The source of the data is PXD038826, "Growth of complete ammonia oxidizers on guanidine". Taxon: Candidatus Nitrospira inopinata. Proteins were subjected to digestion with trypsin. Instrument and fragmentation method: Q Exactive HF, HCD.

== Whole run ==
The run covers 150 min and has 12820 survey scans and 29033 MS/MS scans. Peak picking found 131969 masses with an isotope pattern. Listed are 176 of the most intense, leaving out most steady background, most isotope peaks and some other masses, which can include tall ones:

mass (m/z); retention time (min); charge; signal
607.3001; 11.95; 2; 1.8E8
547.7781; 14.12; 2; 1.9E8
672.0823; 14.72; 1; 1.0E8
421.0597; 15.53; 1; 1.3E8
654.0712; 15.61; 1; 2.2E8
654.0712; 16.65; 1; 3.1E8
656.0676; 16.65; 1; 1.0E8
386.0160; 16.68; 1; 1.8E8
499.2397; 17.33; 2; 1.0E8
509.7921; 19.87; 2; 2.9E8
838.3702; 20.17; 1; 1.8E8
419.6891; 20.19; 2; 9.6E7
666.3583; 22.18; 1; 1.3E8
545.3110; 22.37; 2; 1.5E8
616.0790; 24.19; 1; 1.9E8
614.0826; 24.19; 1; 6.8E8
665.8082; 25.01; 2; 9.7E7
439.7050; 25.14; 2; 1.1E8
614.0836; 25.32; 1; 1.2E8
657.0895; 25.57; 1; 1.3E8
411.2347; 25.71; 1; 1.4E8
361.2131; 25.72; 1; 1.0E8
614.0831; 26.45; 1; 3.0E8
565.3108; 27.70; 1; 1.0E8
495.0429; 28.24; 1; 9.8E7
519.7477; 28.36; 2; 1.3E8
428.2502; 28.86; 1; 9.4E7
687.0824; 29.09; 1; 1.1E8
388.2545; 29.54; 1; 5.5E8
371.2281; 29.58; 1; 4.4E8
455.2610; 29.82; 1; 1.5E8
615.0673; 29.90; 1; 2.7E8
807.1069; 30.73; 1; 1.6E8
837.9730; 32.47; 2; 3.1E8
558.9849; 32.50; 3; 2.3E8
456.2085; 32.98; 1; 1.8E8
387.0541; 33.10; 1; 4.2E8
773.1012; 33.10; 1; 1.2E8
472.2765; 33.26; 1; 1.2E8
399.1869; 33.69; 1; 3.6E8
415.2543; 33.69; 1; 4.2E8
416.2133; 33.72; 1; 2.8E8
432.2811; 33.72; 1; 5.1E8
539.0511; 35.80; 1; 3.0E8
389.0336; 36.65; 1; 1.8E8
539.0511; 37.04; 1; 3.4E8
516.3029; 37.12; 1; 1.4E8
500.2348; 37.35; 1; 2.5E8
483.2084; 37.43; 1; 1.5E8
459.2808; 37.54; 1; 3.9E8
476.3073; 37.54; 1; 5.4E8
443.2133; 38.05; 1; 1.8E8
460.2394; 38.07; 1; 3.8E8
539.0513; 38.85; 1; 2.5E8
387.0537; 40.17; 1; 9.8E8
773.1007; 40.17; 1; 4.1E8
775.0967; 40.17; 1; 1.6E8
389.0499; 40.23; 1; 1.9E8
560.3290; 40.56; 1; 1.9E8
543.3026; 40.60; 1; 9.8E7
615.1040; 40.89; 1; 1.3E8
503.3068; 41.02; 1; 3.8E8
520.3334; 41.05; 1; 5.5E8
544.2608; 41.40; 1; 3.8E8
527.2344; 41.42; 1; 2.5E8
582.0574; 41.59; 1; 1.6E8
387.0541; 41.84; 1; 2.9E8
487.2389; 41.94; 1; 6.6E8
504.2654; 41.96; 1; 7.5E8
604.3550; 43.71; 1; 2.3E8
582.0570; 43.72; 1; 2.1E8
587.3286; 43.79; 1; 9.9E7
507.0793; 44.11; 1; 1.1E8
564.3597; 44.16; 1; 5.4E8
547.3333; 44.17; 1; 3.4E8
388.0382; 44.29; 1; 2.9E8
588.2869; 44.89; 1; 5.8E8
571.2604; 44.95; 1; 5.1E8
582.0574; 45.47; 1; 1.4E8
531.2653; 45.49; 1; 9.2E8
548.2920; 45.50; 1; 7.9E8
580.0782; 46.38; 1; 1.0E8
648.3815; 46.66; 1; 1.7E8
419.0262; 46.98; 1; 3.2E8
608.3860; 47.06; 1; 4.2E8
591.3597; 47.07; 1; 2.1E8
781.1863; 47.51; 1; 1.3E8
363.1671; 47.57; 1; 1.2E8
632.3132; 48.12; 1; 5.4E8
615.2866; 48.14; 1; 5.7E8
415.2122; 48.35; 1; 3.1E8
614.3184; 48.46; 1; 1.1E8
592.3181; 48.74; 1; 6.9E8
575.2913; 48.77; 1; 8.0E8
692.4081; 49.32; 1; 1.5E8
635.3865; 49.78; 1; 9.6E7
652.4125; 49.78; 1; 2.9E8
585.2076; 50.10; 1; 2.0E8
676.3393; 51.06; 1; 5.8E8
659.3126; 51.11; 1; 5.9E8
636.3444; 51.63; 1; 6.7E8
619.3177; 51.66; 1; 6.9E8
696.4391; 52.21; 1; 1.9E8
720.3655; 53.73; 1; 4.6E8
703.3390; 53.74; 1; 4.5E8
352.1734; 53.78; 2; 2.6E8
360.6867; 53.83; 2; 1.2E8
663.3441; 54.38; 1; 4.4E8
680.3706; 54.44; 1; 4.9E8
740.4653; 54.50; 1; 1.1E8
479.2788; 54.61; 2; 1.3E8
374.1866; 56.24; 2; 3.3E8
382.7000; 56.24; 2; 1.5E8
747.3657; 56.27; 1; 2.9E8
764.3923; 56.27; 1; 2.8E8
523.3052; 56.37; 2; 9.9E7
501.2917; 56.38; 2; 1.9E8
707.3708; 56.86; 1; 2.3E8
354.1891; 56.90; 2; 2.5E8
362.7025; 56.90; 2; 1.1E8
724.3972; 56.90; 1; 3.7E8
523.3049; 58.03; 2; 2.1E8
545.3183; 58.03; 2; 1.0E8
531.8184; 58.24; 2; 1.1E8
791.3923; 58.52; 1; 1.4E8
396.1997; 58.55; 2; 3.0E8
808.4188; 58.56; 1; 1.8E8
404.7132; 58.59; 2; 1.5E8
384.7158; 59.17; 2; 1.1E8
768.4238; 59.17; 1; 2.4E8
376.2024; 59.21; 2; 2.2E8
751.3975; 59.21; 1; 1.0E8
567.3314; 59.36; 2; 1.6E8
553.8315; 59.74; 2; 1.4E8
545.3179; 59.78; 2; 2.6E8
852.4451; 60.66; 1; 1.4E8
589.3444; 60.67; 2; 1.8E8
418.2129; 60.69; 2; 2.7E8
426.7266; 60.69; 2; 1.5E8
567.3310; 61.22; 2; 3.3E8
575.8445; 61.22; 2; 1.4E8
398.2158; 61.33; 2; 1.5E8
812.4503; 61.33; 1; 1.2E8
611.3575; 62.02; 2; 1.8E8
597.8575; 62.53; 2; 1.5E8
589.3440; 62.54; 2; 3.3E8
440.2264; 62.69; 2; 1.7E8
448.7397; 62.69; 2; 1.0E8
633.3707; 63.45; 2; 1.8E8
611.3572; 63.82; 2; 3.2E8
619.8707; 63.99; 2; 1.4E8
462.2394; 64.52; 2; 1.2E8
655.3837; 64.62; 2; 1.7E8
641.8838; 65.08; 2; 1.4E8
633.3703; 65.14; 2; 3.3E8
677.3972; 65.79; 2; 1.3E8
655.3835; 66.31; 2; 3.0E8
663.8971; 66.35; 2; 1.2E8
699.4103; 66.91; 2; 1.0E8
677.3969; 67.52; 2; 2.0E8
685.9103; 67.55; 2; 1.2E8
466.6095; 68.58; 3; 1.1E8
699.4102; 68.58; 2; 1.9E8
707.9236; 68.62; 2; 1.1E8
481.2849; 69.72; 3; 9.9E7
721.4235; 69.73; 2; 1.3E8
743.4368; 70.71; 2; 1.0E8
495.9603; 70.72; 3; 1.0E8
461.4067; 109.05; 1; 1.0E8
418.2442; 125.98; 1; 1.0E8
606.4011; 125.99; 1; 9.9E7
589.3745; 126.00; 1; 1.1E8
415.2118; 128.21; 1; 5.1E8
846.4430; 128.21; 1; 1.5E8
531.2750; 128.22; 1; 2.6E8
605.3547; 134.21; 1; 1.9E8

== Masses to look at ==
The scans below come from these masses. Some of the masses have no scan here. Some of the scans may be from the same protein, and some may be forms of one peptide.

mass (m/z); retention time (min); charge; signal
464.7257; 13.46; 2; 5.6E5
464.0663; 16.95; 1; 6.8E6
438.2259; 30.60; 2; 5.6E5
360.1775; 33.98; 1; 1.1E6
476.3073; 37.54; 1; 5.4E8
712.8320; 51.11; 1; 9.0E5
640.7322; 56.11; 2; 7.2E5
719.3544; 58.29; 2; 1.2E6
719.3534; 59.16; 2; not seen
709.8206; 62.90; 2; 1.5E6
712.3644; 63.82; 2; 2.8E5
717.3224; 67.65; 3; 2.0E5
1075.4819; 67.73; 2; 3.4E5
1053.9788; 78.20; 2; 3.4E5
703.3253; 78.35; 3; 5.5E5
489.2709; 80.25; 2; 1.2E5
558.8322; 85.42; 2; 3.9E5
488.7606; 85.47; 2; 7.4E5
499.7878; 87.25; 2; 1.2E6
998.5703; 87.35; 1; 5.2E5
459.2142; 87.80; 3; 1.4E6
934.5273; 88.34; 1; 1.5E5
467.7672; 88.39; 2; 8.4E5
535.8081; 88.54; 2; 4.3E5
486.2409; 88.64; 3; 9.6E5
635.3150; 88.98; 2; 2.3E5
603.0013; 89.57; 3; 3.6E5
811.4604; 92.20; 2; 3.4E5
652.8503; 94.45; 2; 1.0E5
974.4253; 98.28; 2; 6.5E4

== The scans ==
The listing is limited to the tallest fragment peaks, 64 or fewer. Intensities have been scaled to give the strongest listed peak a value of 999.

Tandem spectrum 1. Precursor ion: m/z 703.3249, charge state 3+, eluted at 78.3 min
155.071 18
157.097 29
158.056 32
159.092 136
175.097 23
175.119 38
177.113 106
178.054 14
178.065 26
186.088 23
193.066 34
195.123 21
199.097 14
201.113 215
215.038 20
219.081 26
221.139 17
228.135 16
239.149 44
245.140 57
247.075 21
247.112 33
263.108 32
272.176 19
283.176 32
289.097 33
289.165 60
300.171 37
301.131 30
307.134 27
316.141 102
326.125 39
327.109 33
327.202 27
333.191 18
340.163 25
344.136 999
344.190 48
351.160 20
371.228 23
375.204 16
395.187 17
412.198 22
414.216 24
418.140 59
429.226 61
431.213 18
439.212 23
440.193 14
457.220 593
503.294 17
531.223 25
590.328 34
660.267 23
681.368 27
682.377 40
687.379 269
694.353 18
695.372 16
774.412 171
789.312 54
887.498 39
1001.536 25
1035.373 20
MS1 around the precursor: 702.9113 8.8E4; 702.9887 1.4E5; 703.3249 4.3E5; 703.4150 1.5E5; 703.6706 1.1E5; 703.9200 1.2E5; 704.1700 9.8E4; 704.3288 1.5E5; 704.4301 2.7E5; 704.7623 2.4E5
Annotation: 175.12: y1 +R; 503.29: y4 +SLQ; 590.33: y5 +S; 687.38: y6 +P; 344.19: y6 2+; 774.41: y7 +S; 887.50: y8 +L; 1001.54: y9 +N; 289.10: b2 +C[Carbamidomethyl]Q; 418.14: b3 +E; 531.22: b4 +L; 660.27: b5 +E; 789.31: b6 +E; 1035.37: b8 +MD
ID: C[Carbamidomethyl]QELEEMDANLSPSSLQR picked at isotope +1
Confidence: almost certain
Source protein: Uncharacterized protein (NITINOP_0868, A0A0S4KN20, Candidatus Nitrospira)

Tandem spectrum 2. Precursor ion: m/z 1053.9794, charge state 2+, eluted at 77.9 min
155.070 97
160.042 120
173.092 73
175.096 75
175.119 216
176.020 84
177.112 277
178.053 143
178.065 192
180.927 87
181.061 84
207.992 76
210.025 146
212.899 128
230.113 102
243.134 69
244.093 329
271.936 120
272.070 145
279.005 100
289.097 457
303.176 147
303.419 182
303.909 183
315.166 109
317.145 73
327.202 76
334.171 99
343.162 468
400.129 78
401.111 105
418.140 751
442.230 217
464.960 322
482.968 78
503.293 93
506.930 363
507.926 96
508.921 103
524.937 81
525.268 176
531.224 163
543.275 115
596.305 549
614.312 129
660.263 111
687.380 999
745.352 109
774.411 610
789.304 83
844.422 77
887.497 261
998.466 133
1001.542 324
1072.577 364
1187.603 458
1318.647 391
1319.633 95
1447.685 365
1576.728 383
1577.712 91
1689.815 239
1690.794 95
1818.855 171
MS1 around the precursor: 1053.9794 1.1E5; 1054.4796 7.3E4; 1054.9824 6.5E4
Annotation: 175.12: y1 +R; 303.18: y2 +Q; 503.29: y4 +SL; 687.38: y6 +PS; 774.41: y7 +S; 887.50: y8 +L; 1001.54: y9 +N; 1072.58: y10 +A; 1187.60: y11 +D; 1318.65: y12 +M; 1447.69: y13 +E; 1576.73: y14 +E; 1689.82: y15 +L; 1818.86: y16 +E; 289.10: b2 +C[Carbamidomethyl]Q; 418.14: b3 +E; 531.22: b4 +L; 660.26: b5 +E; 789.30: b6 +E; 272.07: b2-NH3; 400.13: b3-H2O; 401.11: b3-NH3; 243.13: int. EL; 315.17: int. NLS
ID: C[Carbamidomethyl]QELEEMDANLSPSSLQR
Confidence: almost certain
Source protein: Uncharacterized protein (NITINOP_0868, A0A0S4KN20, Candidatus Nitrospira)

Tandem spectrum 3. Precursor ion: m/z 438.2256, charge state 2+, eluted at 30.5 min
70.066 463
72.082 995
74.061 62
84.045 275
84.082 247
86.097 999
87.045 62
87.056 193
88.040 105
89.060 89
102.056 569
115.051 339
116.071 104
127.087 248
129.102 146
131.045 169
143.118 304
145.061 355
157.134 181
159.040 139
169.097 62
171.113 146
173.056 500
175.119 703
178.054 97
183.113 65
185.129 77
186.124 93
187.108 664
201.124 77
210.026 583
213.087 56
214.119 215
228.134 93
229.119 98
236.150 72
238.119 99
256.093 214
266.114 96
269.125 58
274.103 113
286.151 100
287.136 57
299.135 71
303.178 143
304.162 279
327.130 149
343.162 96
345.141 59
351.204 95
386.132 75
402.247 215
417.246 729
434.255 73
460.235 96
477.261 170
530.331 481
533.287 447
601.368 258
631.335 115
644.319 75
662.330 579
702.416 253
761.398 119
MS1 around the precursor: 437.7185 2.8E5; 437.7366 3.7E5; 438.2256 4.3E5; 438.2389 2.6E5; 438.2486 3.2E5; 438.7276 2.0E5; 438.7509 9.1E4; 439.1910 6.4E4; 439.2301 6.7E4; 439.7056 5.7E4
Annotation: 175.12: y1 +R; 303.18: y2 +Q; 402.25: y3 +V; 533.29: y4 +M; 662.33: y5 +E; 761.40: y6 +V; 115.05: b1 +[Carbamyl]-A; 214.12: b2 +V; 343.16: b3 +E; 286.15: y2-NH3; 644.32: y5-H2O; 87.06: a1; 186.12: a2; 72.08: imm(V); 84.05: imm(E-H2O); 102.06: imm(E)
ID: [Carbamyl]-AVEMVQR
Confidence: highly likely
Source protein: 2-isopropylmalate synthase (leuA, A0A0S4KRW5, Candidatus Nitrospira)

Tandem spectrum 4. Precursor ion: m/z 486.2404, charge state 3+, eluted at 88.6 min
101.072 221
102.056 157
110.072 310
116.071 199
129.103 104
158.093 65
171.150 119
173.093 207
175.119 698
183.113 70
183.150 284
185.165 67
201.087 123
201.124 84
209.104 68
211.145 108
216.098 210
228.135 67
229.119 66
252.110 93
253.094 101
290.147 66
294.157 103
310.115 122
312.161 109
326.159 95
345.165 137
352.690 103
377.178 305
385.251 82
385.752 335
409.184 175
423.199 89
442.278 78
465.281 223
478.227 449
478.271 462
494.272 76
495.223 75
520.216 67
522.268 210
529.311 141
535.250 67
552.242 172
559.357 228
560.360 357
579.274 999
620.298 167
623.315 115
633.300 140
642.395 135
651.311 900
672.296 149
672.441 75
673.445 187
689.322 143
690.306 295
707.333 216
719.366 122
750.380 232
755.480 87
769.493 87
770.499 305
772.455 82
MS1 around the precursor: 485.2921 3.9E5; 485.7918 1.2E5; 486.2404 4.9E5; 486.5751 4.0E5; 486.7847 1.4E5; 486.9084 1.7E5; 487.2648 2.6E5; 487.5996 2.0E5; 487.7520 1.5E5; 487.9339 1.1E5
Annotation: 175.12: y1 +R; 290.15: y2 +D; 377.18: y3 +S; 478.23: y4 +T; 579.27: y5 +T; 707.33: y6 +Q; 294.16: b3 +VGH; 409.18: b4 +D; 522.27: b5 +L; 651.31: b6 +E; 326.16: b6 2+; 750.38: b7 +V; 158.09: y1-NH3; 689.32: y6-H2O; 690.31: y6-NH3; 345.17: y6-H2O 2+; 633.30: b6-H2O; 129.10: a2; 494.27: a5; 623.32: a6; 201.12: int. DL-CO; 228.14: int. VQ; 229.12: int. DL; 253.09: int. HD; 310.12: int. GHD; 423.20: int. GHDL; 495.22: int. HDLE; 101.07: imm(Q); 102.06: imm(E); 110.07: imm(H)
ID: VGHDLEVQTTSDR
Confidence: almost certain
Source protein: Nmd3 N-terminal domain-containing protein (NITINOP_2749, A0A0S4KWF8, Candidatus Nitrospira)

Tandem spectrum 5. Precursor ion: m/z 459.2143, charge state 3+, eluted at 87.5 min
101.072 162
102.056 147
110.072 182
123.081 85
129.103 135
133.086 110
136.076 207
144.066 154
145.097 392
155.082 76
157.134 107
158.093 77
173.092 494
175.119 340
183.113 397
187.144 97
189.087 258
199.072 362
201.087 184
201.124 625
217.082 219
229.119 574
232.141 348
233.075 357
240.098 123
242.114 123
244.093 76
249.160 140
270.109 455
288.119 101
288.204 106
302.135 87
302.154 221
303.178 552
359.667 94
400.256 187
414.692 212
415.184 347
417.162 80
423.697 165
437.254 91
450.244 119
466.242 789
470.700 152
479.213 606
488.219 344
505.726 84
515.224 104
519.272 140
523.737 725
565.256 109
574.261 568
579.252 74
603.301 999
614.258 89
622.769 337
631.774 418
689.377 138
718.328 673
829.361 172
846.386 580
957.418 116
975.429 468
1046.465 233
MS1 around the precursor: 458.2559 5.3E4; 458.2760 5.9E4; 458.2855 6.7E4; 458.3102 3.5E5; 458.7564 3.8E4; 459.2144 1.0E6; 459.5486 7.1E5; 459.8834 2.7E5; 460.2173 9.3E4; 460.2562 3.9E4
Annotation: 175.12: y1 +R; 232.14: y2 +G; 303.18: y3 +A; 466.24: y4 +Y; 603.30: y5 +H; 302.15: y5 2+; 718.33: y6 +D; 359.67: y6 2+; 846.39: y7 +Q; 423.70: y7 2+; 975.43: y8 +E; 488.22: y8 2+; 1046.47: y9 +A; 523.74: y9 2+; 574.26: y10 2+ +T; 631.77: y11 2+ +D; 229.12: b2 +ID; 158.09: y1-NH3; 829.36: y7-NH3; 414.69: y7-H2O 2+; 415.18: y7-NH3 2+; 957.42: y8-H2O; 479.21: y8-H2O 2+; 515.22: y9-NH3 2+; 565.26: y10-H2O 2+; 622.77: y11-H2O 2+; 201.12: a2; 145.10: int. TA-CO; 155.08: int. TA-H2O; 173.09: int. TA; 189.09: int. DT-CO; 199.07: int. DT-H2O; 201.09: int. AE; 217.08: int. DT; 244.09: int. QD; 270.11: int. DTA-H2O; 288.12: int. DTA; 302.14: int. TAE; 417.16: int. DTAE; 101.07: imm(Q); 102.06: imm(E); 110.07: imm(H); 136.08: imm(Y)
ID: IDTAEQDHYAGR
Confidence: almost certain
Source protein: Uncharacterized protein (NITINOP_0868, A0A0S4KN20, Candidatus Nitrospira)

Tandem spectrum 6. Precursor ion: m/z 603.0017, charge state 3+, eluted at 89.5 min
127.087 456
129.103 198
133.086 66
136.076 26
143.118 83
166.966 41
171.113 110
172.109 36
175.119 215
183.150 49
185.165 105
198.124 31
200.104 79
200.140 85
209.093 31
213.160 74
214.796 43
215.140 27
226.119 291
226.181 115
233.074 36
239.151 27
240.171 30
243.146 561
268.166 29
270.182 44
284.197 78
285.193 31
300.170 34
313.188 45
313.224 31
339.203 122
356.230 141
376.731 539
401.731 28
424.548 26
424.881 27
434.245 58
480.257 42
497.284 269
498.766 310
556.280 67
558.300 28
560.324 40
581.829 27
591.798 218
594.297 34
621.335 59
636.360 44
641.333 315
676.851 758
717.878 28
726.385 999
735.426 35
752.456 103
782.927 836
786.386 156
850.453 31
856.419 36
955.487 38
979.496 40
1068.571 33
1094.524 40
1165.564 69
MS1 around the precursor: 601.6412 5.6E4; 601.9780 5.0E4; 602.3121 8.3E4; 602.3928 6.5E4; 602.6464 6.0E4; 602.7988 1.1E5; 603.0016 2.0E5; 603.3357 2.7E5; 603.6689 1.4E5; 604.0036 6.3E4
Annotation: 175.12: y1 +R; 497.28: y4 +PPQ; 752.46: y6 +VR; 376.73: y6 2+; 434.25: y7 2+ +D; 498.77: y8 2+ +E; 556.28: y9 2+ +D; 591.80: y10 2+ +A; 641.33: y11 2+ +V; 676.85: y12 2+ +A; 726.39: y13 2+ +V; 782.93: y14 2+ +I; 243.15: b2 +AK[Carbamyl]; 356.23: b3 +I; 480.26: y4-NH3; 636.36: y5-NH3; 735.43: y6-NH3; 850.45: y7-NH3; 979.50: y8-NH3; 1094.52: y9-NH3; 1165.56: y10-NH3; 717.88: y13-NH3 2+; 226.12: b2-NH3; 339.20: b3-NH3; 143.12: int. VA-CO; 171.11: int. VA; 185.17: int. IV-CO; 213.16: int. IV; 270.18: int. VAV; 284.20: int. IVA; 285.19: int. K[Carbamyl]I
ID: AK[Carbamyl]IVAVADEDVRPPQR
Confidence: more likely than not
Alternative assignments: [Carbamyl]-AKIVAVADEDVRPPQR (less likely)
Source protein: Uncharacterized protein (NITINOP_2019, A0A0S4KT89, Candidatus Nitrospira)

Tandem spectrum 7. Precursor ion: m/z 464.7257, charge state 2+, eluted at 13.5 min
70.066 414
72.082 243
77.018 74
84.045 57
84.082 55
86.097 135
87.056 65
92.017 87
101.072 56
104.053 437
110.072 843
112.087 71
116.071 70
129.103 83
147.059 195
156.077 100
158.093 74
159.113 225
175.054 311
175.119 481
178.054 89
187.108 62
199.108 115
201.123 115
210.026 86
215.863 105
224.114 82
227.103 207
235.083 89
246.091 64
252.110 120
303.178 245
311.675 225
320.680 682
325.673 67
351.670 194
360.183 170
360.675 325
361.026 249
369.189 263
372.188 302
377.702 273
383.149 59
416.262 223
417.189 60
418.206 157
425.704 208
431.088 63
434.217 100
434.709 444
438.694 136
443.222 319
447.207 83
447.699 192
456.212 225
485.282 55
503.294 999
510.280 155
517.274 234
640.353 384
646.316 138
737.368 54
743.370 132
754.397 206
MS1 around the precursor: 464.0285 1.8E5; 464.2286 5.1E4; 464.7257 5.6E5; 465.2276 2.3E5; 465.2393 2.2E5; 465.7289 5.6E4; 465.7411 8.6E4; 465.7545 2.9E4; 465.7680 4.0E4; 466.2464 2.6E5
Annotation: 175.12: y1 +R; 303.18: y2 +Q; 416.26: y3 +L; 503.29: y4 +S; 640.35: y5 +H; 320.68: y5 2+; 754.40: y6 +N; 377.70: y6 2+; 175.05: b1 +[Carbamyl]-M; 158.09: y1-NH3; 485.28: y4-H2O; 311.68: y5-H2O 2+; 737.37: y6-NH3; 369.19: y6-NH3 2+; 147.06: a1; 456.21: p-NH3 2+; 201.12: int. SL; 224.11: int. NH-CO; 252.11: int. NH; 84.05: imm(Q-NH3); 86.10: imm(L/I); 87.06: imm(N); 101.07: imm(Q); 104.05: imm(M); 110.07: imm(H); 112.09: imm(R-NH3)
ID: [Carbamyl]-MNHSLQR
Confidence: highly likely
Source protein: Uncharacterized protein (NITINOP_0868, A0A0S4KN20, Candidatus Nitrospira)

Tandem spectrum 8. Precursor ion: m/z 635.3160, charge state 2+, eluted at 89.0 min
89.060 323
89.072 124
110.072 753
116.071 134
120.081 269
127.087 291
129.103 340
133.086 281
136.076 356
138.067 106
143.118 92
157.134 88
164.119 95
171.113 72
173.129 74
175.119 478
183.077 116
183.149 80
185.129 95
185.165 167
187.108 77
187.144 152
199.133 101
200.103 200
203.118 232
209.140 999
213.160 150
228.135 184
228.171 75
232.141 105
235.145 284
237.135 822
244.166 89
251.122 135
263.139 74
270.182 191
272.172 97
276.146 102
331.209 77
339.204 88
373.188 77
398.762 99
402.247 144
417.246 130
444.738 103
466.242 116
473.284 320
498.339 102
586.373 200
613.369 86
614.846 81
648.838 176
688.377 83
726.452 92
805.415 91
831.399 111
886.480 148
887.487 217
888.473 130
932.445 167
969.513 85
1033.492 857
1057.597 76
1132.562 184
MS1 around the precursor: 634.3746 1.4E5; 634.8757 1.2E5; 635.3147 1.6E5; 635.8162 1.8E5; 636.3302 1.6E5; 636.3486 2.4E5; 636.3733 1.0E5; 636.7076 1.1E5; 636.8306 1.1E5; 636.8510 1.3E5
Annotation: 175.12: y1 +R; 417.25: y3 +LE; 831.40: y8; 932.45: y9 +T; 1033.49: y10 +T; 1132.56: y11 +V; 237.14: b2 +HV; 209.14: a2; 110.07: imm(H)
ID: HVTTGAGNDLER
Confidence: almost certain
Source protein: ATP-dependent zinc metalloprotease FtsH (ftsH, A0A0S4KSK5, Candidatus Nitrospira)

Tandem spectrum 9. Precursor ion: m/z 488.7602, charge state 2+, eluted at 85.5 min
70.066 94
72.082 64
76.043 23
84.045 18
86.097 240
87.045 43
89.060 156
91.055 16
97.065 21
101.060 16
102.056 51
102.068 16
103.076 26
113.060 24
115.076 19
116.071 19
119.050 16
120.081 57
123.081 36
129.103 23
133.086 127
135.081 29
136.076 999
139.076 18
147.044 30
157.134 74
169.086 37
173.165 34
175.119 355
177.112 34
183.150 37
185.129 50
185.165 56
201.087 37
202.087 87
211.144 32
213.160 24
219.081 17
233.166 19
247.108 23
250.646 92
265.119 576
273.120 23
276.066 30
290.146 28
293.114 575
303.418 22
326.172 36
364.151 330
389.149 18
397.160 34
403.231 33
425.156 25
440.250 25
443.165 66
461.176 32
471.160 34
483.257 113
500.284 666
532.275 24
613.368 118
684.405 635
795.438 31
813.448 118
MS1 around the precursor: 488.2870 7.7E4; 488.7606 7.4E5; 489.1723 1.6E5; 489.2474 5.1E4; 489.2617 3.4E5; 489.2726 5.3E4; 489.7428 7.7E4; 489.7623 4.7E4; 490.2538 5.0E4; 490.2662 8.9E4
Annotation: 175.12: y1 +R; 290.15: y2 +D; 403.23: y3 +L; 500.28: y4 +P; 250.65: y4 2+; 613.37: y5 +L; 684.41: y6 +A; 813.45: y7 +E; 293.11: b2 +YE; 364.15: b3 +A; 273.12: y2-NH3; 483.26: y4-NH3; 795.44: y7-H2O; 265.12: a2; 157.13: int. AL-CO; 183.15: int. LP-CO; 185.13: int. AL; 201.09: int. EA; 211.14: int. LP; 326.17: int. PLD; 70.07: imm(P); 84.05: imm(E-H2O); 86.10: imm(L/I); 102.06: imm(E); 136.08: imm(Y)
ID: YEALPLDR
Confidence: almost certain
Source protein: DUF4168 domain-containing protein (NITINOP_3321, A0A0S4KVZ7, Candidatus Nitrospira)

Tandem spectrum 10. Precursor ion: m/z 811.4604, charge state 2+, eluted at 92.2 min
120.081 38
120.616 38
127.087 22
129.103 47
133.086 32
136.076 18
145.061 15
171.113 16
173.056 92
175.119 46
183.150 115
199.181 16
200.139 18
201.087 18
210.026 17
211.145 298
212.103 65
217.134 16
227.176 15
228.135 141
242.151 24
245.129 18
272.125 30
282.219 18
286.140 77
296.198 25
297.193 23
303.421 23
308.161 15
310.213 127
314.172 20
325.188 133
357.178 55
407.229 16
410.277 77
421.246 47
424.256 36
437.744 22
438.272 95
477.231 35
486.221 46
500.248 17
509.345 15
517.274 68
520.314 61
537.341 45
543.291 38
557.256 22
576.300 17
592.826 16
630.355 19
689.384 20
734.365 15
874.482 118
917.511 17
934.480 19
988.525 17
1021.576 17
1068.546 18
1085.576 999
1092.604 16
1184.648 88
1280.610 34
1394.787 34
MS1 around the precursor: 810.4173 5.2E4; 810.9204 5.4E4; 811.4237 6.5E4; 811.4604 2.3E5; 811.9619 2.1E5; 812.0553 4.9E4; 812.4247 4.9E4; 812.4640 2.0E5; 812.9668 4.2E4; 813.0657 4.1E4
Annotation: 175.12: y1 +R; 517.27: y5; 630.36: y6 +L; 874.48: y8 +PF; 437.74: y8 2+; 988.53: y9 +N; 1085.58: y10 +P; 543.29: y10 2+; 1184.65: y11 +V; 592.83: y11 2+; 1394.79: y13 +PL; 228.14: b2 +LN; 325.19: b3 +P; 438.27: b4 +L; 537.34: b5 +V; 500.25: y5-NH3; 1068.55: y10-NH3; 689.38: y13-NH3 2+; 308.16: b3-NH3; 421.25: b4-NH3; 520.31: b5-NH3; 200.14: a2; 297.19: a3; 410.28: a4; 509.35: a5; 183.15: int. PL-CO; 211.15: int. PL; 212.10: int. NP; 217.13: int. PF-CO; 245.13: int. PF; 310.21: int. PLV; 424.26: int. NPLV; 120.08: imm(F)
ID: LNPLVPNPFLPASSR
Confidence: almost certain
Source protein: Putative TonB-dependent receptor (NITINOP_1937, A0A0S4KUC9, Candidatus Nitrospira)

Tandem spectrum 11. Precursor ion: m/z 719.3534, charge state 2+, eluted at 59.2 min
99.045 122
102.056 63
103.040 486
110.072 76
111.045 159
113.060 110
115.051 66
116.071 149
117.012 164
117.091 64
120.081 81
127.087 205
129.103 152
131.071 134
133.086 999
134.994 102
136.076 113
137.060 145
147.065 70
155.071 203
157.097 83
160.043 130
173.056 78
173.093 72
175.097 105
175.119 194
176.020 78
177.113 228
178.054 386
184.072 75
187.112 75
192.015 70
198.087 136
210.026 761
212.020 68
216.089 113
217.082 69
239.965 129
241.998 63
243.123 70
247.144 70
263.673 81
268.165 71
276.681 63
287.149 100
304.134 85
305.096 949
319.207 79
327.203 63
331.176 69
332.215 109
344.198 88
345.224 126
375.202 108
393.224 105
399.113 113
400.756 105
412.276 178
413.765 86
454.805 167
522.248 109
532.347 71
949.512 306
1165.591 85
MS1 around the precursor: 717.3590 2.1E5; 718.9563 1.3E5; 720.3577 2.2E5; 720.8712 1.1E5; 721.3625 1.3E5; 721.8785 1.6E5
Annotation: 175.12: y1 +R; 949.51: y9; 1165.59: y11 +DT; 115.05: b1 +[Carbamyl]-A; 184.07: b2-H2O; 120.08: imm(F)
ID: [Carbamyl]-ASADTPSAAFSTLR
Confidence: less likely
Source protein: Uncharacterized protein (NITINOP_2019, A0A0S4KT89, Candidatus Nitrospira), if the peptide is right

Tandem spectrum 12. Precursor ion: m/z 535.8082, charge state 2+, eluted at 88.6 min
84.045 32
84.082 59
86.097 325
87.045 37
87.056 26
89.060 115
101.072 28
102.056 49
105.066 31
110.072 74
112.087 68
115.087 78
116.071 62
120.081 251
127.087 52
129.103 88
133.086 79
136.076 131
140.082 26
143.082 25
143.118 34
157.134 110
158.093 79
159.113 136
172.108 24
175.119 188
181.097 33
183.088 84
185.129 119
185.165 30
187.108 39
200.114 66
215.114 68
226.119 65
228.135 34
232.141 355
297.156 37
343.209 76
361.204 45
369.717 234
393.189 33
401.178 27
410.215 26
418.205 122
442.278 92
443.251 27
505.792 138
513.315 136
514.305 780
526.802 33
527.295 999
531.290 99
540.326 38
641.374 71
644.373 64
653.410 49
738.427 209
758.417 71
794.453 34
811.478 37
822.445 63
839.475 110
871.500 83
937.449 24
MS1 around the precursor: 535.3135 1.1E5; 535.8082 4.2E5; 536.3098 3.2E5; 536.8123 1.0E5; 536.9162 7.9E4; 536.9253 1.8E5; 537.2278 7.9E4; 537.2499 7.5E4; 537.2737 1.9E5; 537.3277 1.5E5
Annotation: 175.12: y1 +R; 232.14: y2 +G; 418.21: y4 +GE; 531.29: y5 +L; 644.37: y6 +L; 758.42: y7 +N; 871.50: y8 +I; 200.11: b1 +[Carbamyl]-R; 540.33: b4 +INL; 653.41: b5 +L; 839.48: b7 +GE; 158.09: y1-NH3; 215.11: y2-NH3; 401.18: y4-NH3; 410.22: b3-NH3; 822.45: b7-NH3; 811.48: a7; 526.80: p-H2O 2+; 527.30: p-NH3 2+; 228.14: int. IN; 84.05: imm(E-H2O); 86.10: imm(L/I); 87.06: imm(N); 102.06: imm(E); 112.09: imm(R-NH3)
ID: [Carbamyl]-RINLLGEGR
Confidence: highly likely
Source protein: Adenosylhomocysteinase (ahcY, A0A0S4KQ19, Candidatus Nitrospira)

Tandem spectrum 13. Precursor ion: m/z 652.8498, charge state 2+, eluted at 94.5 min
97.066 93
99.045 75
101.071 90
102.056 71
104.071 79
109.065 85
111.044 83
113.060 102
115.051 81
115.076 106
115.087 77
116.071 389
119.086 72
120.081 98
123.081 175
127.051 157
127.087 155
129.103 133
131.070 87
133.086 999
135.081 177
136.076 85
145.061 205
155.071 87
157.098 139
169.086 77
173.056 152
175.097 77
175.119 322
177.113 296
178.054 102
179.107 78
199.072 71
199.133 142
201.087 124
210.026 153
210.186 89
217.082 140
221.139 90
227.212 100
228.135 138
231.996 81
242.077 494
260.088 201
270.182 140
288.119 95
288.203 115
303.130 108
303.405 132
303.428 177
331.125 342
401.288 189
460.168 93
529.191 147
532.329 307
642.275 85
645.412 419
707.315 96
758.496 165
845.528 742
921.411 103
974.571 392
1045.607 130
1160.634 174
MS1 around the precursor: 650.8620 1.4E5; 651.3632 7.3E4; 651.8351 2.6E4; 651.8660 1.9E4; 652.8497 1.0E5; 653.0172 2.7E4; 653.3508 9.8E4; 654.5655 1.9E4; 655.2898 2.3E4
Annotation: 175.12: y1 +R; 288.20: y2 +L; 401.29: y3 +L; 532.33: y4 +M; 645.41: y5 +L; 758.50: y6 +L; 845.53: y7 +S; 974.57: y8 +E; 1045.61: y9 +A; 1160.63: y10 +D; 145.06: b1 +[Carbamyl]-T; 260.09: b2 +D; 331.13: b3 +A; 460.17: b4 +E; 242.08: b2-H2O; 529.19: b5-H2O; 642.28: b6-H2O; 303.13: a3; 199.07: int. ES-H2O; 201.09: int. AE; 217.08: int. ES; 288.12: int. AES; 102.06: imm(E)
ID: [Carbamyl]-TDAESLLMLLR
Confidence: highly likely
Source protein: Putative Enoyl-CoA hydratase (NITINOP_0940, A0A0S4KUA8, Candidatus Nitrospira)

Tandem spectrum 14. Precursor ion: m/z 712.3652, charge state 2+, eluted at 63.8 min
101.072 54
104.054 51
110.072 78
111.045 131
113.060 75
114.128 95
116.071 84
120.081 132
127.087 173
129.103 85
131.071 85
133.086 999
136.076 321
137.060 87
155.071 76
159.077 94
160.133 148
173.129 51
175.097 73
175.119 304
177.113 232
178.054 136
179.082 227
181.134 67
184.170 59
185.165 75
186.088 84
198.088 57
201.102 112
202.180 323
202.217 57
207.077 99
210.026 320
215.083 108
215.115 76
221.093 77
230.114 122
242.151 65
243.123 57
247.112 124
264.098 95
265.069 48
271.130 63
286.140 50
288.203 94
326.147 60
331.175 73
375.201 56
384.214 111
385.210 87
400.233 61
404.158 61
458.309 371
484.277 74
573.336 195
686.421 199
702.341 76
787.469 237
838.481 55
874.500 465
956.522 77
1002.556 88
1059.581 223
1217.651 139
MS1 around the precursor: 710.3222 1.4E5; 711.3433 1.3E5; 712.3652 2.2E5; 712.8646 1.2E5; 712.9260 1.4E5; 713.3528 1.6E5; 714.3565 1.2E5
Annotation: 175.12: y1 +R; 288.20: y2 +I; 458.31: y4 +GI; 573.34: y5 +D; 686.42: y6 +I; 787.47: y7 +T; 874.50: y8 +S; 1002.56: y9 +Q; 1059.58: y10 +G; 1217.65: y12 +GT; 207.08: b1 +[Carbamyl]-Y; 264.10: b2 +G; 404.16: b4-H2O; 179.08: a1; 286.14: int. IDG; 101.07: imm(Q); 136.08: imm(Y)
ID: [Carbamyl]-YGTGQSTIDGIIR
Confidence: highly likely
Source protein: Adenosylhomocysteinase (ahcY, A0A0S4KQ19, Candidatus Nitrospira)

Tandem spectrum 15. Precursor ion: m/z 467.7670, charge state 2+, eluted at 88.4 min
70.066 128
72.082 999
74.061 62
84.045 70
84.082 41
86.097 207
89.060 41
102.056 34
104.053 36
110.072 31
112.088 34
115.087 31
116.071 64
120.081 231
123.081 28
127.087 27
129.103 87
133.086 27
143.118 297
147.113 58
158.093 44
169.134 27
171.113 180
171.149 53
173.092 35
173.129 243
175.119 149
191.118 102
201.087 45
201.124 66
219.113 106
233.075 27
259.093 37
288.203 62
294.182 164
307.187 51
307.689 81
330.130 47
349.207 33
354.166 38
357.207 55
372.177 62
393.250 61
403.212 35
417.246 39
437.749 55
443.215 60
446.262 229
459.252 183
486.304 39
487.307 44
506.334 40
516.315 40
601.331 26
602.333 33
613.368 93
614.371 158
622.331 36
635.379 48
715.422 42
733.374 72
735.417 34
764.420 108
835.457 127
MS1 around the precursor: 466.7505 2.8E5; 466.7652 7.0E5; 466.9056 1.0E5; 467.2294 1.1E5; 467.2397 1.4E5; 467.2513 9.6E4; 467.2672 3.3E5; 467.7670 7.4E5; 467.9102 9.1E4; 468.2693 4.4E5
Annotation: 147.11: y1 +K; 294.18: y2 +F; 393.25: y3 +V; 506.33: y4 +L; 635.38: y5 +E; 764.42: y6 +E; 835.46: y7 +A; 171.11: b2 +VA; 129.10: y1-H2O; 143.12: a2; 459.25: p-NH3 2+; 173.09: int. AE-CO; 201.09: int. AE; 259.09: int. EE; 330.13: int. AEE; 354.17: int. EEL-H2O; 372.18: int. EEL; 443.22: int. AEEL; 72.08: imm(V); 84.05: imm(E-H2O); 84.08: imm(K-NH3); 86.10: imm(L/I); 102.06: imm(E); 120.08: imm(F)
ID: VAEELVFK
Confidence: almost certain
Source protein: ATP-dependent zinc metalloprotease FtsH (ftsH, A0A0S4KSK5, Candidatus Nitrospira)

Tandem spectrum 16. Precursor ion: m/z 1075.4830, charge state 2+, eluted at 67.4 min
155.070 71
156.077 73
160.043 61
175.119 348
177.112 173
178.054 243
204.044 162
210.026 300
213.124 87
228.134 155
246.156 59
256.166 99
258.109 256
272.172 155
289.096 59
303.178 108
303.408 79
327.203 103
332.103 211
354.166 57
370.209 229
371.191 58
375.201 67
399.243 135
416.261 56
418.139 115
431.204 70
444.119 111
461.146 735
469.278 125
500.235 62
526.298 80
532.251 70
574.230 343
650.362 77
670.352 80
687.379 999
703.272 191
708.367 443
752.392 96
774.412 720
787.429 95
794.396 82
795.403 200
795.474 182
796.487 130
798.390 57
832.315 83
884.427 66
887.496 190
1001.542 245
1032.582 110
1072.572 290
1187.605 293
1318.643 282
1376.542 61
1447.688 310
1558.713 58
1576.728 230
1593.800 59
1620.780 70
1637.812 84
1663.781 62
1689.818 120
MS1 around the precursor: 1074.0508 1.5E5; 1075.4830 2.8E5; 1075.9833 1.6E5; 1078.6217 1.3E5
Relative to scan 2, this peptide measures about 43.01 Da heavier. Shared peaks include scan 2's y8, y9, y10, y11, y12, y13, y14 and y15. Moved by the same mass: that scan's b2 to 332.10, b3 to 461.15, b4 to 574.23, b5 to 703.27, b6 to 832.32.
Annotation: 175.12: y1 +R; 303.18: y2 +Q; 416.26: y3 +L; 687.38: y6 +PSS; 774.41: y7 +S; 887.50: y8 +L; 1001.54: y9 +N; 1072.57: y10 +A; 1187.61: y11 +D; 1318.64: y12 +M; 1447.69: y13 +E; 1576.73: y14 +E; 1689.82: y15 +L; 204.04: b1 +[Carbamyl]-C[Carbamidomethyl]; 332.10: b2 +Q; 461.15: b3 +E; 574.23: b4 +L; 703.27: b5 +E; 832.32: b6 +E; 1376.54: b11; 670.35: y6-NH3; 1558.71: y14-H2O; 444.12: b3-NH3; 228.13: int. NL; 258.11: int. QE; 371.19: int. QEL; 500.24: int. QELE
ID: [Carbamyl]-C[Carbamidomethyl]QELEEMDANLSPSSLQR
Confidence: highly likely
Source protein: Uncharacterized protein (NITINOP_0868, A0A0S4KN20, Candidatus Nitrospira)

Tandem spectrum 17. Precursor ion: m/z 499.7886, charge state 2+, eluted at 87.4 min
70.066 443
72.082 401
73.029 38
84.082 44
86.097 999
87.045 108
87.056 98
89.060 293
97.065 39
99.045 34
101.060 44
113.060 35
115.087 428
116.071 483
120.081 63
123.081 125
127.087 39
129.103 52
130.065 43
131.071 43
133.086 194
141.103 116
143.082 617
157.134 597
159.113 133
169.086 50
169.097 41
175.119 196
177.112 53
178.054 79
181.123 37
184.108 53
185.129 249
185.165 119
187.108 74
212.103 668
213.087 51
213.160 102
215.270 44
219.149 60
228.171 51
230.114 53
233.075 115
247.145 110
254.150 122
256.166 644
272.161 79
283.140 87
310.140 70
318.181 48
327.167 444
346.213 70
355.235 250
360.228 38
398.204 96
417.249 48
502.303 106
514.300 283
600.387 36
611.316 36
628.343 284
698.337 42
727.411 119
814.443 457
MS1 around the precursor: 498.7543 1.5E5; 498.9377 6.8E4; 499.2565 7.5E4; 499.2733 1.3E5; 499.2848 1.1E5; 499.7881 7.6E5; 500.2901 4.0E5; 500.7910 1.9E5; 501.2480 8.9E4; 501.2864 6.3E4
Annotation: 175.12: y1 +R; 417.25: y3 +LE; 514.30: y4 +P; 628.34: y5 +N; 727.41: y6 +V; 814.44: y7 +S; 185.13: b2 +AL; 272.16: b3 +S; 611.32: y5-NH3; 254.15: b3-H2O; 157.13: a2; 398.20: int. SVNP; 70.07: imm(P); 72.08: imm(V); 86.10: imm(L/I); 87.06: imm(N)
ID: ALSVNPLER
Confidence: almost certain
Source protein: Nmd3 N-terminal domain-containing protein (NITINOP_2749, A0A0S4KWF8, Candidatus Nitrospira)

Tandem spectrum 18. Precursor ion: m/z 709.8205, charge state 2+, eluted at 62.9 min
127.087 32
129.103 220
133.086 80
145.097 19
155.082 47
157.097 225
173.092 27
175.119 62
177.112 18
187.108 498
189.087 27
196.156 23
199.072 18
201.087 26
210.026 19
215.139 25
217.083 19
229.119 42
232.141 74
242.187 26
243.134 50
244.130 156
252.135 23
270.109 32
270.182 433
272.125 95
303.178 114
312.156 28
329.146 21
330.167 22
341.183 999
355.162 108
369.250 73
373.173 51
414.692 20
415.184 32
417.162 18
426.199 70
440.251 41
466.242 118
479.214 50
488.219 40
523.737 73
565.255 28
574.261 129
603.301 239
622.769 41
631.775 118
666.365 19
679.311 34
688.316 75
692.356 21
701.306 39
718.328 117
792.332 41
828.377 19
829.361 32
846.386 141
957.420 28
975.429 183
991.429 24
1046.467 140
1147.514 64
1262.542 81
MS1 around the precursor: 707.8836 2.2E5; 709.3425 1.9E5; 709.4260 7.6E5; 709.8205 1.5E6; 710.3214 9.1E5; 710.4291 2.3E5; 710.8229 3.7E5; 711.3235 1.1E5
Against scan 5, the neutral mass is about 43.01 Da heavier. Shared peaks include scan 5's y6, y7, y8, y8 2+, y9, y9 2+, y10 2+ and y11 2+. Shifted by that mass: scan 5's b2 to 272.13.
Annotation: 175.12: y1 +R; 232.14: y2 +G; 303.18: y3 +A; 466.24: y4 +Y; 603.30: y5 +H; 718.33: y6 +D; 846.39: y7 +Q; 975.43: y8 +E; 488.22: y8 2+; 1046.47: y9 +A; 523.74: y9 2+; 1147.51: y10 +T; 574.26: y10 2+; 1262.54: y11 +D; 631.78: y11 2+; 157.10: b1 +[Carbamyl]-I; 272.13: b2 +D; 373.17: b3 +T; 701.31: b6 +AEQ; 622.77: b11 2+; 828.38: y7-H2O; 829.36: y7-NH3; 414.69: y7-H2O 2+; 415.18: y7-NH3 2+; 957.42: y8-H2O; 479.21: y8-H2O 2+; 565.26: y10-H2O 2+; 355.16: b3-H2O; 426.20: b4-H2O; 129.10: a1; 244.13: a2; 145.10: int. TA-CO; 155.08: int. TA-H2O; 173.09: int. TA; 189.09: int. DT-CO; 199.07: int. DT-H2O; 201.09: int. AE; 217.08: int. DT; 329.15: int. AEQ; 417.16: int. DTAE
ID: [Carbamyl]-IDTAEQDHYAGR
Confidence: highly likely
Source protein: Uncharacterized protein (NITINOP_0868, A0A0S4KN20, Candidatus Nitrospira)

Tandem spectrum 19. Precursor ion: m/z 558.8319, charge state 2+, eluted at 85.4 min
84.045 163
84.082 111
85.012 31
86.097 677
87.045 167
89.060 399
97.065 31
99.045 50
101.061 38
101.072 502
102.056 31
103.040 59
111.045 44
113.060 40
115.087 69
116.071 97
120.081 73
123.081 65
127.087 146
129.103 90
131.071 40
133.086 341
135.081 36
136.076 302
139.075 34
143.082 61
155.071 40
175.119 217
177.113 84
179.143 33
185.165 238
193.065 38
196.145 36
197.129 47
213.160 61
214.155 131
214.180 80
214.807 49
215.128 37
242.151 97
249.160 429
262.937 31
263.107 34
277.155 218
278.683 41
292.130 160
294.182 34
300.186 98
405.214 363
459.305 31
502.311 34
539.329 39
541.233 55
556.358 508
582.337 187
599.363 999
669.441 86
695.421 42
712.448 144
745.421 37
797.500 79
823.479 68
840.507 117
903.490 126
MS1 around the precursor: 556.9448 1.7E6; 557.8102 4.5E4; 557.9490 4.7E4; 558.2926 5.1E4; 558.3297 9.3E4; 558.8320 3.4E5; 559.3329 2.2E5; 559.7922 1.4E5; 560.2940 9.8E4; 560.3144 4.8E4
Annotation: 175.12: y1 +R; 502.31: y4 +GVK[Carbamyl]; 599.36: y5 +P; 300.19: y5 2+; 712.45: y6 +I; 840.51: y7 +Q; 277.16: b2 +LY; 405.21: b3 +Q; 582.34: y5-NH3; 695.42: y6-NH3; 823.48: y7-NH3; 249.16: a2; 214.16: int. QI-CO; 242.15: int. QI; 292.13: int. YQ; 84.05: imm(Q-NH3); 86.10: imm(L/I); 101.07: imm(Q); 136.08: imm(Y)
ID: LYQIPGVK[Carbamyl]R
Confidence: highly likely
Source protein: HMA domain-containing protein (NITINOP_2170, A0A0S4KX94, Candidatus Nitrospira)

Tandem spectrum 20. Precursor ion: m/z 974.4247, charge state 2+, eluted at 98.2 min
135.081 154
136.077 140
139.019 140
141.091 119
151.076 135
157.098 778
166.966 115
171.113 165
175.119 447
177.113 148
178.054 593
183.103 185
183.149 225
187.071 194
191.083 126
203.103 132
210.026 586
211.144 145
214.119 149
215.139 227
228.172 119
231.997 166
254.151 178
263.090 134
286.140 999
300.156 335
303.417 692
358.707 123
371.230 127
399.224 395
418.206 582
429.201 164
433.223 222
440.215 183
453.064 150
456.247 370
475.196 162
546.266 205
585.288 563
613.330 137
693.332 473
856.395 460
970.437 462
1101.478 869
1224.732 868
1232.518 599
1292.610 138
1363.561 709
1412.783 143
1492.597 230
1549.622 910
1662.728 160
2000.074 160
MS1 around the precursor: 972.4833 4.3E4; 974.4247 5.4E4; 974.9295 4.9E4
Annotation: 175.12: y1 +R; 418.21: y4 +GGE; 546.27: y5 +Q; 693.33: y6 +F; 856.40: y7 +Y; 970.44: y8 +N; 1101.48: y9 +M; 1232.52: y10 +M; 1363.56: y11 +M; 1492.60: y12 +E; 1549.62: y13 +G; 157.10: b1 +[Carbamyl]-I; 286.14: b2 +E; 399.22: b3 +I; 456.25: b4 +G; 585.29: b5 +E; 371.23: a3; 171.11: int. IG; 187.07: int. GE; 263.09: int. MM; 300.16: int. EIG; 429.20: int. EIGE; 136.08: imm(Y)
ID: [Carbamyl]-IEIGEMMMNYFQGGER
Confidence: highly likely
Source protein: DUF4168 domain-containing protein (NITINOP_3321, A0A0S4KVZ7, Candidatus Nitrospira)

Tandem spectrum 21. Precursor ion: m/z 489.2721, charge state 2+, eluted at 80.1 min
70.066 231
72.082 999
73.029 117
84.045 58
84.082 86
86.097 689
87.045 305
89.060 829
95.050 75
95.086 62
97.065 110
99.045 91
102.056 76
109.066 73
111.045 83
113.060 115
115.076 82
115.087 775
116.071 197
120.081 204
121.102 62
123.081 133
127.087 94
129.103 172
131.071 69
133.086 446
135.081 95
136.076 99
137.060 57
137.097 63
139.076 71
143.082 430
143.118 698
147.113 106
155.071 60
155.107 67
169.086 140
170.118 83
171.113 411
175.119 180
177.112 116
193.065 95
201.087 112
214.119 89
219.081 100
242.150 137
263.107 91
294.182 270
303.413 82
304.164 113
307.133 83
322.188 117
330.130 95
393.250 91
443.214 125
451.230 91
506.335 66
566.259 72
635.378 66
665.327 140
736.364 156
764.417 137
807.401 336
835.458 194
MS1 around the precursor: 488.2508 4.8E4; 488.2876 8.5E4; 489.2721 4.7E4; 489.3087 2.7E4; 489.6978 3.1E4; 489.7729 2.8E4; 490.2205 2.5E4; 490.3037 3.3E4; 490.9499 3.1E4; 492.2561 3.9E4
Against scan 15, the neutral mass is about 43.01 Da heavier. Recurring here: scan 15's y1, y2, y3, y4, y5, y6 and y7. Moved by the same mass: that scan's b2 to 214.12.
Annotation: 147.11: y1 +K; 294.18: y2 +F; 393.25: y3 +V; 506.34: y4 +L; 635.38: y5 +E; 764.42: y6 +E; 835.46: y7 +A; 143.08: b1 +[Carbamyl]-V; 214.12: b2 +A; 129.10: y1-H2O; 115.09: a1; 330.13: int. AEE; 443.21: int. AEEL; 72.08: imm(V); 84.05: imm(E-H2O); 84.08: imm(K-NH3); 86.10: imm(L/I); 102.06: imm(E); 120.08: imm(F)
ID: [Carbamyl]-VAEELVFK
Confidence: highly likely
Source protein: ATP-dependent zinc metalloprotease FtsH (ftsH, A0A0S4KSK5, Candidatus Nitrospira)

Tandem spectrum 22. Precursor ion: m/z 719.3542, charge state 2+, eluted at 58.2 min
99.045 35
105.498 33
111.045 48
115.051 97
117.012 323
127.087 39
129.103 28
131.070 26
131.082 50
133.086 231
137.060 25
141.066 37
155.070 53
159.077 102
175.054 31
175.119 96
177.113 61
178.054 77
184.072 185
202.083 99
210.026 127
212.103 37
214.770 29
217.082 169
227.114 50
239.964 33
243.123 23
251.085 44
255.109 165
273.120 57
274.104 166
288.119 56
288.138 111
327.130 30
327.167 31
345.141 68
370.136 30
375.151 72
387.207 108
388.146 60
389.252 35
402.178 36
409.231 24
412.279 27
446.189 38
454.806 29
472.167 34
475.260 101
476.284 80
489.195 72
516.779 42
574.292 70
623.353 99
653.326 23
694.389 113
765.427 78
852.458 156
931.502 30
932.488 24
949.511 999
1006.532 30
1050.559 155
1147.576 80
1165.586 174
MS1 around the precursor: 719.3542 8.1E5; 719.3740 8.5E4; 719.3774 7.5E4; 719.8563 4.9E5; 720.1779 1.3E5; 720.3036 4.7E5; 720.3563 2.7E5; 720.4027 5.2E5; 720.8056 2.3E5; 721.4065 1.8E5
Annotation: 175.12: y1 +R; 389.25: y3 +TL; 476.28: y4 +S; 623.35: y5 +F; 694.39: y6 +A; 765.43: y7 +A; 852.46: y8 +S; 949.51: y9 +P; 475.26: y9 2+; 1050.56: y10 +T; 1165.59: y11 +D; 115.05: b1 +[Carbamyl]-A; 202.08: b2 +S; 273.12: b3 +A; 388.15: b4 +D; 489.20: b5 +T; 931.50: y9-H2O; 932.49: y9-NH3; 516.78: y10-H2O 2+; 1147.58: y11-H2O; 574.29: y11-H2O 2+; 653.33: y13-H2O 2+; 184.07: b2-H2O; 255.11: b3-H2O; 370.14: b4-H2O; 131.08: int. SA-CO; 141.07: int. SA-H2O; 159.08: int. SA; 217.08: int. DT; 274.10: int. SAD; 288.12: int. ADT; 327.17: int. PSAA; 375.15: int. SADT
ID: [Carbamyl]-ASADTPSAAFSTLR
Confidence: highly likely
Source protein: Uncharacterized protein (NITINOP_2019, A0A0S4KT89, Candidatus Nitrospira)

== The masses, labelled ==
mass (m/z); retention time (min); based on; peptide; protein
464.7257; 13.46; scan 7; [Carbamyl]-MNHSLQR; Uncharacterized protein (A0A0S4KN20)
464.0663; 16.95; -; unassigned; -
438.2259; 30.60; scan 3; [Carbamyl]-AVEMVQR; leuA
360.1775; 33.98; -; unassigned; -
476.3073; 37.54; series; probably an ethoxylated polymer, in a series 44.026 Da apart in neutral mass; -
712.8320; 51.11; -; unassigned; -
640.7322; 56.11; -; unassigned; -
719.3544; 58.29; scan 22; [Carbamyl]-ASADTPSAAFSTLR; Uncharacterized protein (A0A0S4KT89)
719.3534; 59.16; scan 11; [Carbamyl]-ASADTPSAAFSTLR (only a guess); Uncharacterized protein (A0A0S4KT89), if the peptide is right
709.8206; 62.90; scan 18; [Carbamyl]-IDTAEQDHYAGR; Uncharacterized protein (A0A0S4KN20)
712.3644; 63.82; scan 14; [Carbamyl]-YGTGQSTIDGIIR; ahcY
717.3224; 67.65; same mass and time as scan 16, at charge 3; [Carbamyl]-C[Carbamidomethyl]QELEEMDANLSPSSLQR; Uncharacterized protein (A0A0S4KN20)
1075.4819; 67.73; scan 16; [Carbamyl]-C[Carbamidomethyl]QELEEMDANLSPSSLQR; Uncharacterized protein (A0A0S4KN20)
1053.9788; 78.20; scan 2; C[Carbamidomethyl]QELEEMDANLSPSSLQR; Uncharacterized protein (A0A0S4KN20)
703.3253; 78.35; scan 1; C[Carbamidomethyl]QELEEMDANLSPSSLQR picked at isotope +1; Uncharacterized protein (A0A0S4KN20)
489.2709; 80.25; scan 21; [Carbamyl]-VAEELVFK; ftsH
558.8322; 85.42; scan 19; LYQIPGVK[Carbamyl]R; HMA domain-containing protein (A0A0S4KX94)
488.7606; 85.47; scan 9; YEALPLDR; DUF4168 domain-containing protein (A0A0S4KVZ7)
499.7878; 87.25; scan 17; ALSVNPLER; Nmd3 N-terminal domain-containing protein (A0A0S4KWF8)
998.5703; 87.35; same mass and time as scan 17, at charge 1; ALSVNPLER; Nmd3 N-terminal domain-containing protein (A0A0S4KWF8)
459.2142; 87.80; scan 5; IDTAEQDHYAGR; Uncharacterized protein (A0A0S4KN20)
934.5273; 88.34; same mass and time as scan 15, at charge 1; VAEELVFK; ftsH
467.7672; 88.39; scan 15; VAEELVFK; ftsH
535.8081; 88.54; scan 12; [Carbamyl]-RINLLGEGR; ahcY
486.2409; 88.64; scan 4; VGHDLEVQTTSDR; Nmd3 N-terminal domain-containing protein (A0A0S4KWF8)
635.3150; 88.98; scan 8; HVTTGAGNDLER; ftsH
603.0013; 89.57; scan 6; AK[Carbamyl]IVAVADEDVRPPQR (site uncertain); Uncharacterized protein (A0A0S4KT89)
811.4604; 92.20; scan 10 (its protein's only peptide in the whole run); LNPLVPNPFLPASSR; Putative TonB-dependent receptor (A0A0S4KUC9) (rests on one peptide)
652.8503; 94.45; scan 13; [Carbamyl]-TDAESLLMLLR; Putative Enoyl-CoA hydratase (A0A0S4KUA8)
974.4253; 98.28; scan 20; [Carbamyl]-IEIGEMMMNYFQGGER; DUF4168 domain-containing protein (A0A0S4KVZ7)

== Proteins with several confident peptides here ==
- Scans 1, 2, 5, 7, 16 and 18: 3 peptides of Uncharacterized protein (NITINOP_0868, A0A0S4KN20, Candidatus Nitrospira). These scans cover residues 1-7, 29-40 and 51-68 of its 122 residues.
- Scans 4 and 17: 2 peptides of Nmd3 N-terminal domain-containing protein (NITINOP_2749, A0A0S4KWF8, Candidatus Nitrospira). These scans cover residues 109-117 and 124-136 of its 181 residues.
- Scans 6 and 22: 2 peptides of Uncharacterized protein (NITINOP_2019, A0A0S4KT89, Candidatus Nitrospira). These scans cover residues 71-100 of its 161 residues. Scan 11 may belong here too.
- Scans 8, 15 and 21: 2 peptides of ATP-dependent zinc metalloprotease FtsH (ftsH, A0A0S4KSK5, Candidatus Nitrospira). These scans cover residues 476-495 of its 604 residues.
- Scans 9 and 20: 2 peptides of DUF4168 domain-containing protein (NITINOP_3321, A0A0S4KVZ7, Candidatus Nitrospira). These scans cover residues 37-52 and 117-124 of its 135 residues.
- Scans 12 and 14: 2 peptides of Adenosylhomocysteinase (ahcY, A0A0S4KQ19, Candidatus Nitrospira). These scans cover residues 187-199 and 329-337 of its 418 residues.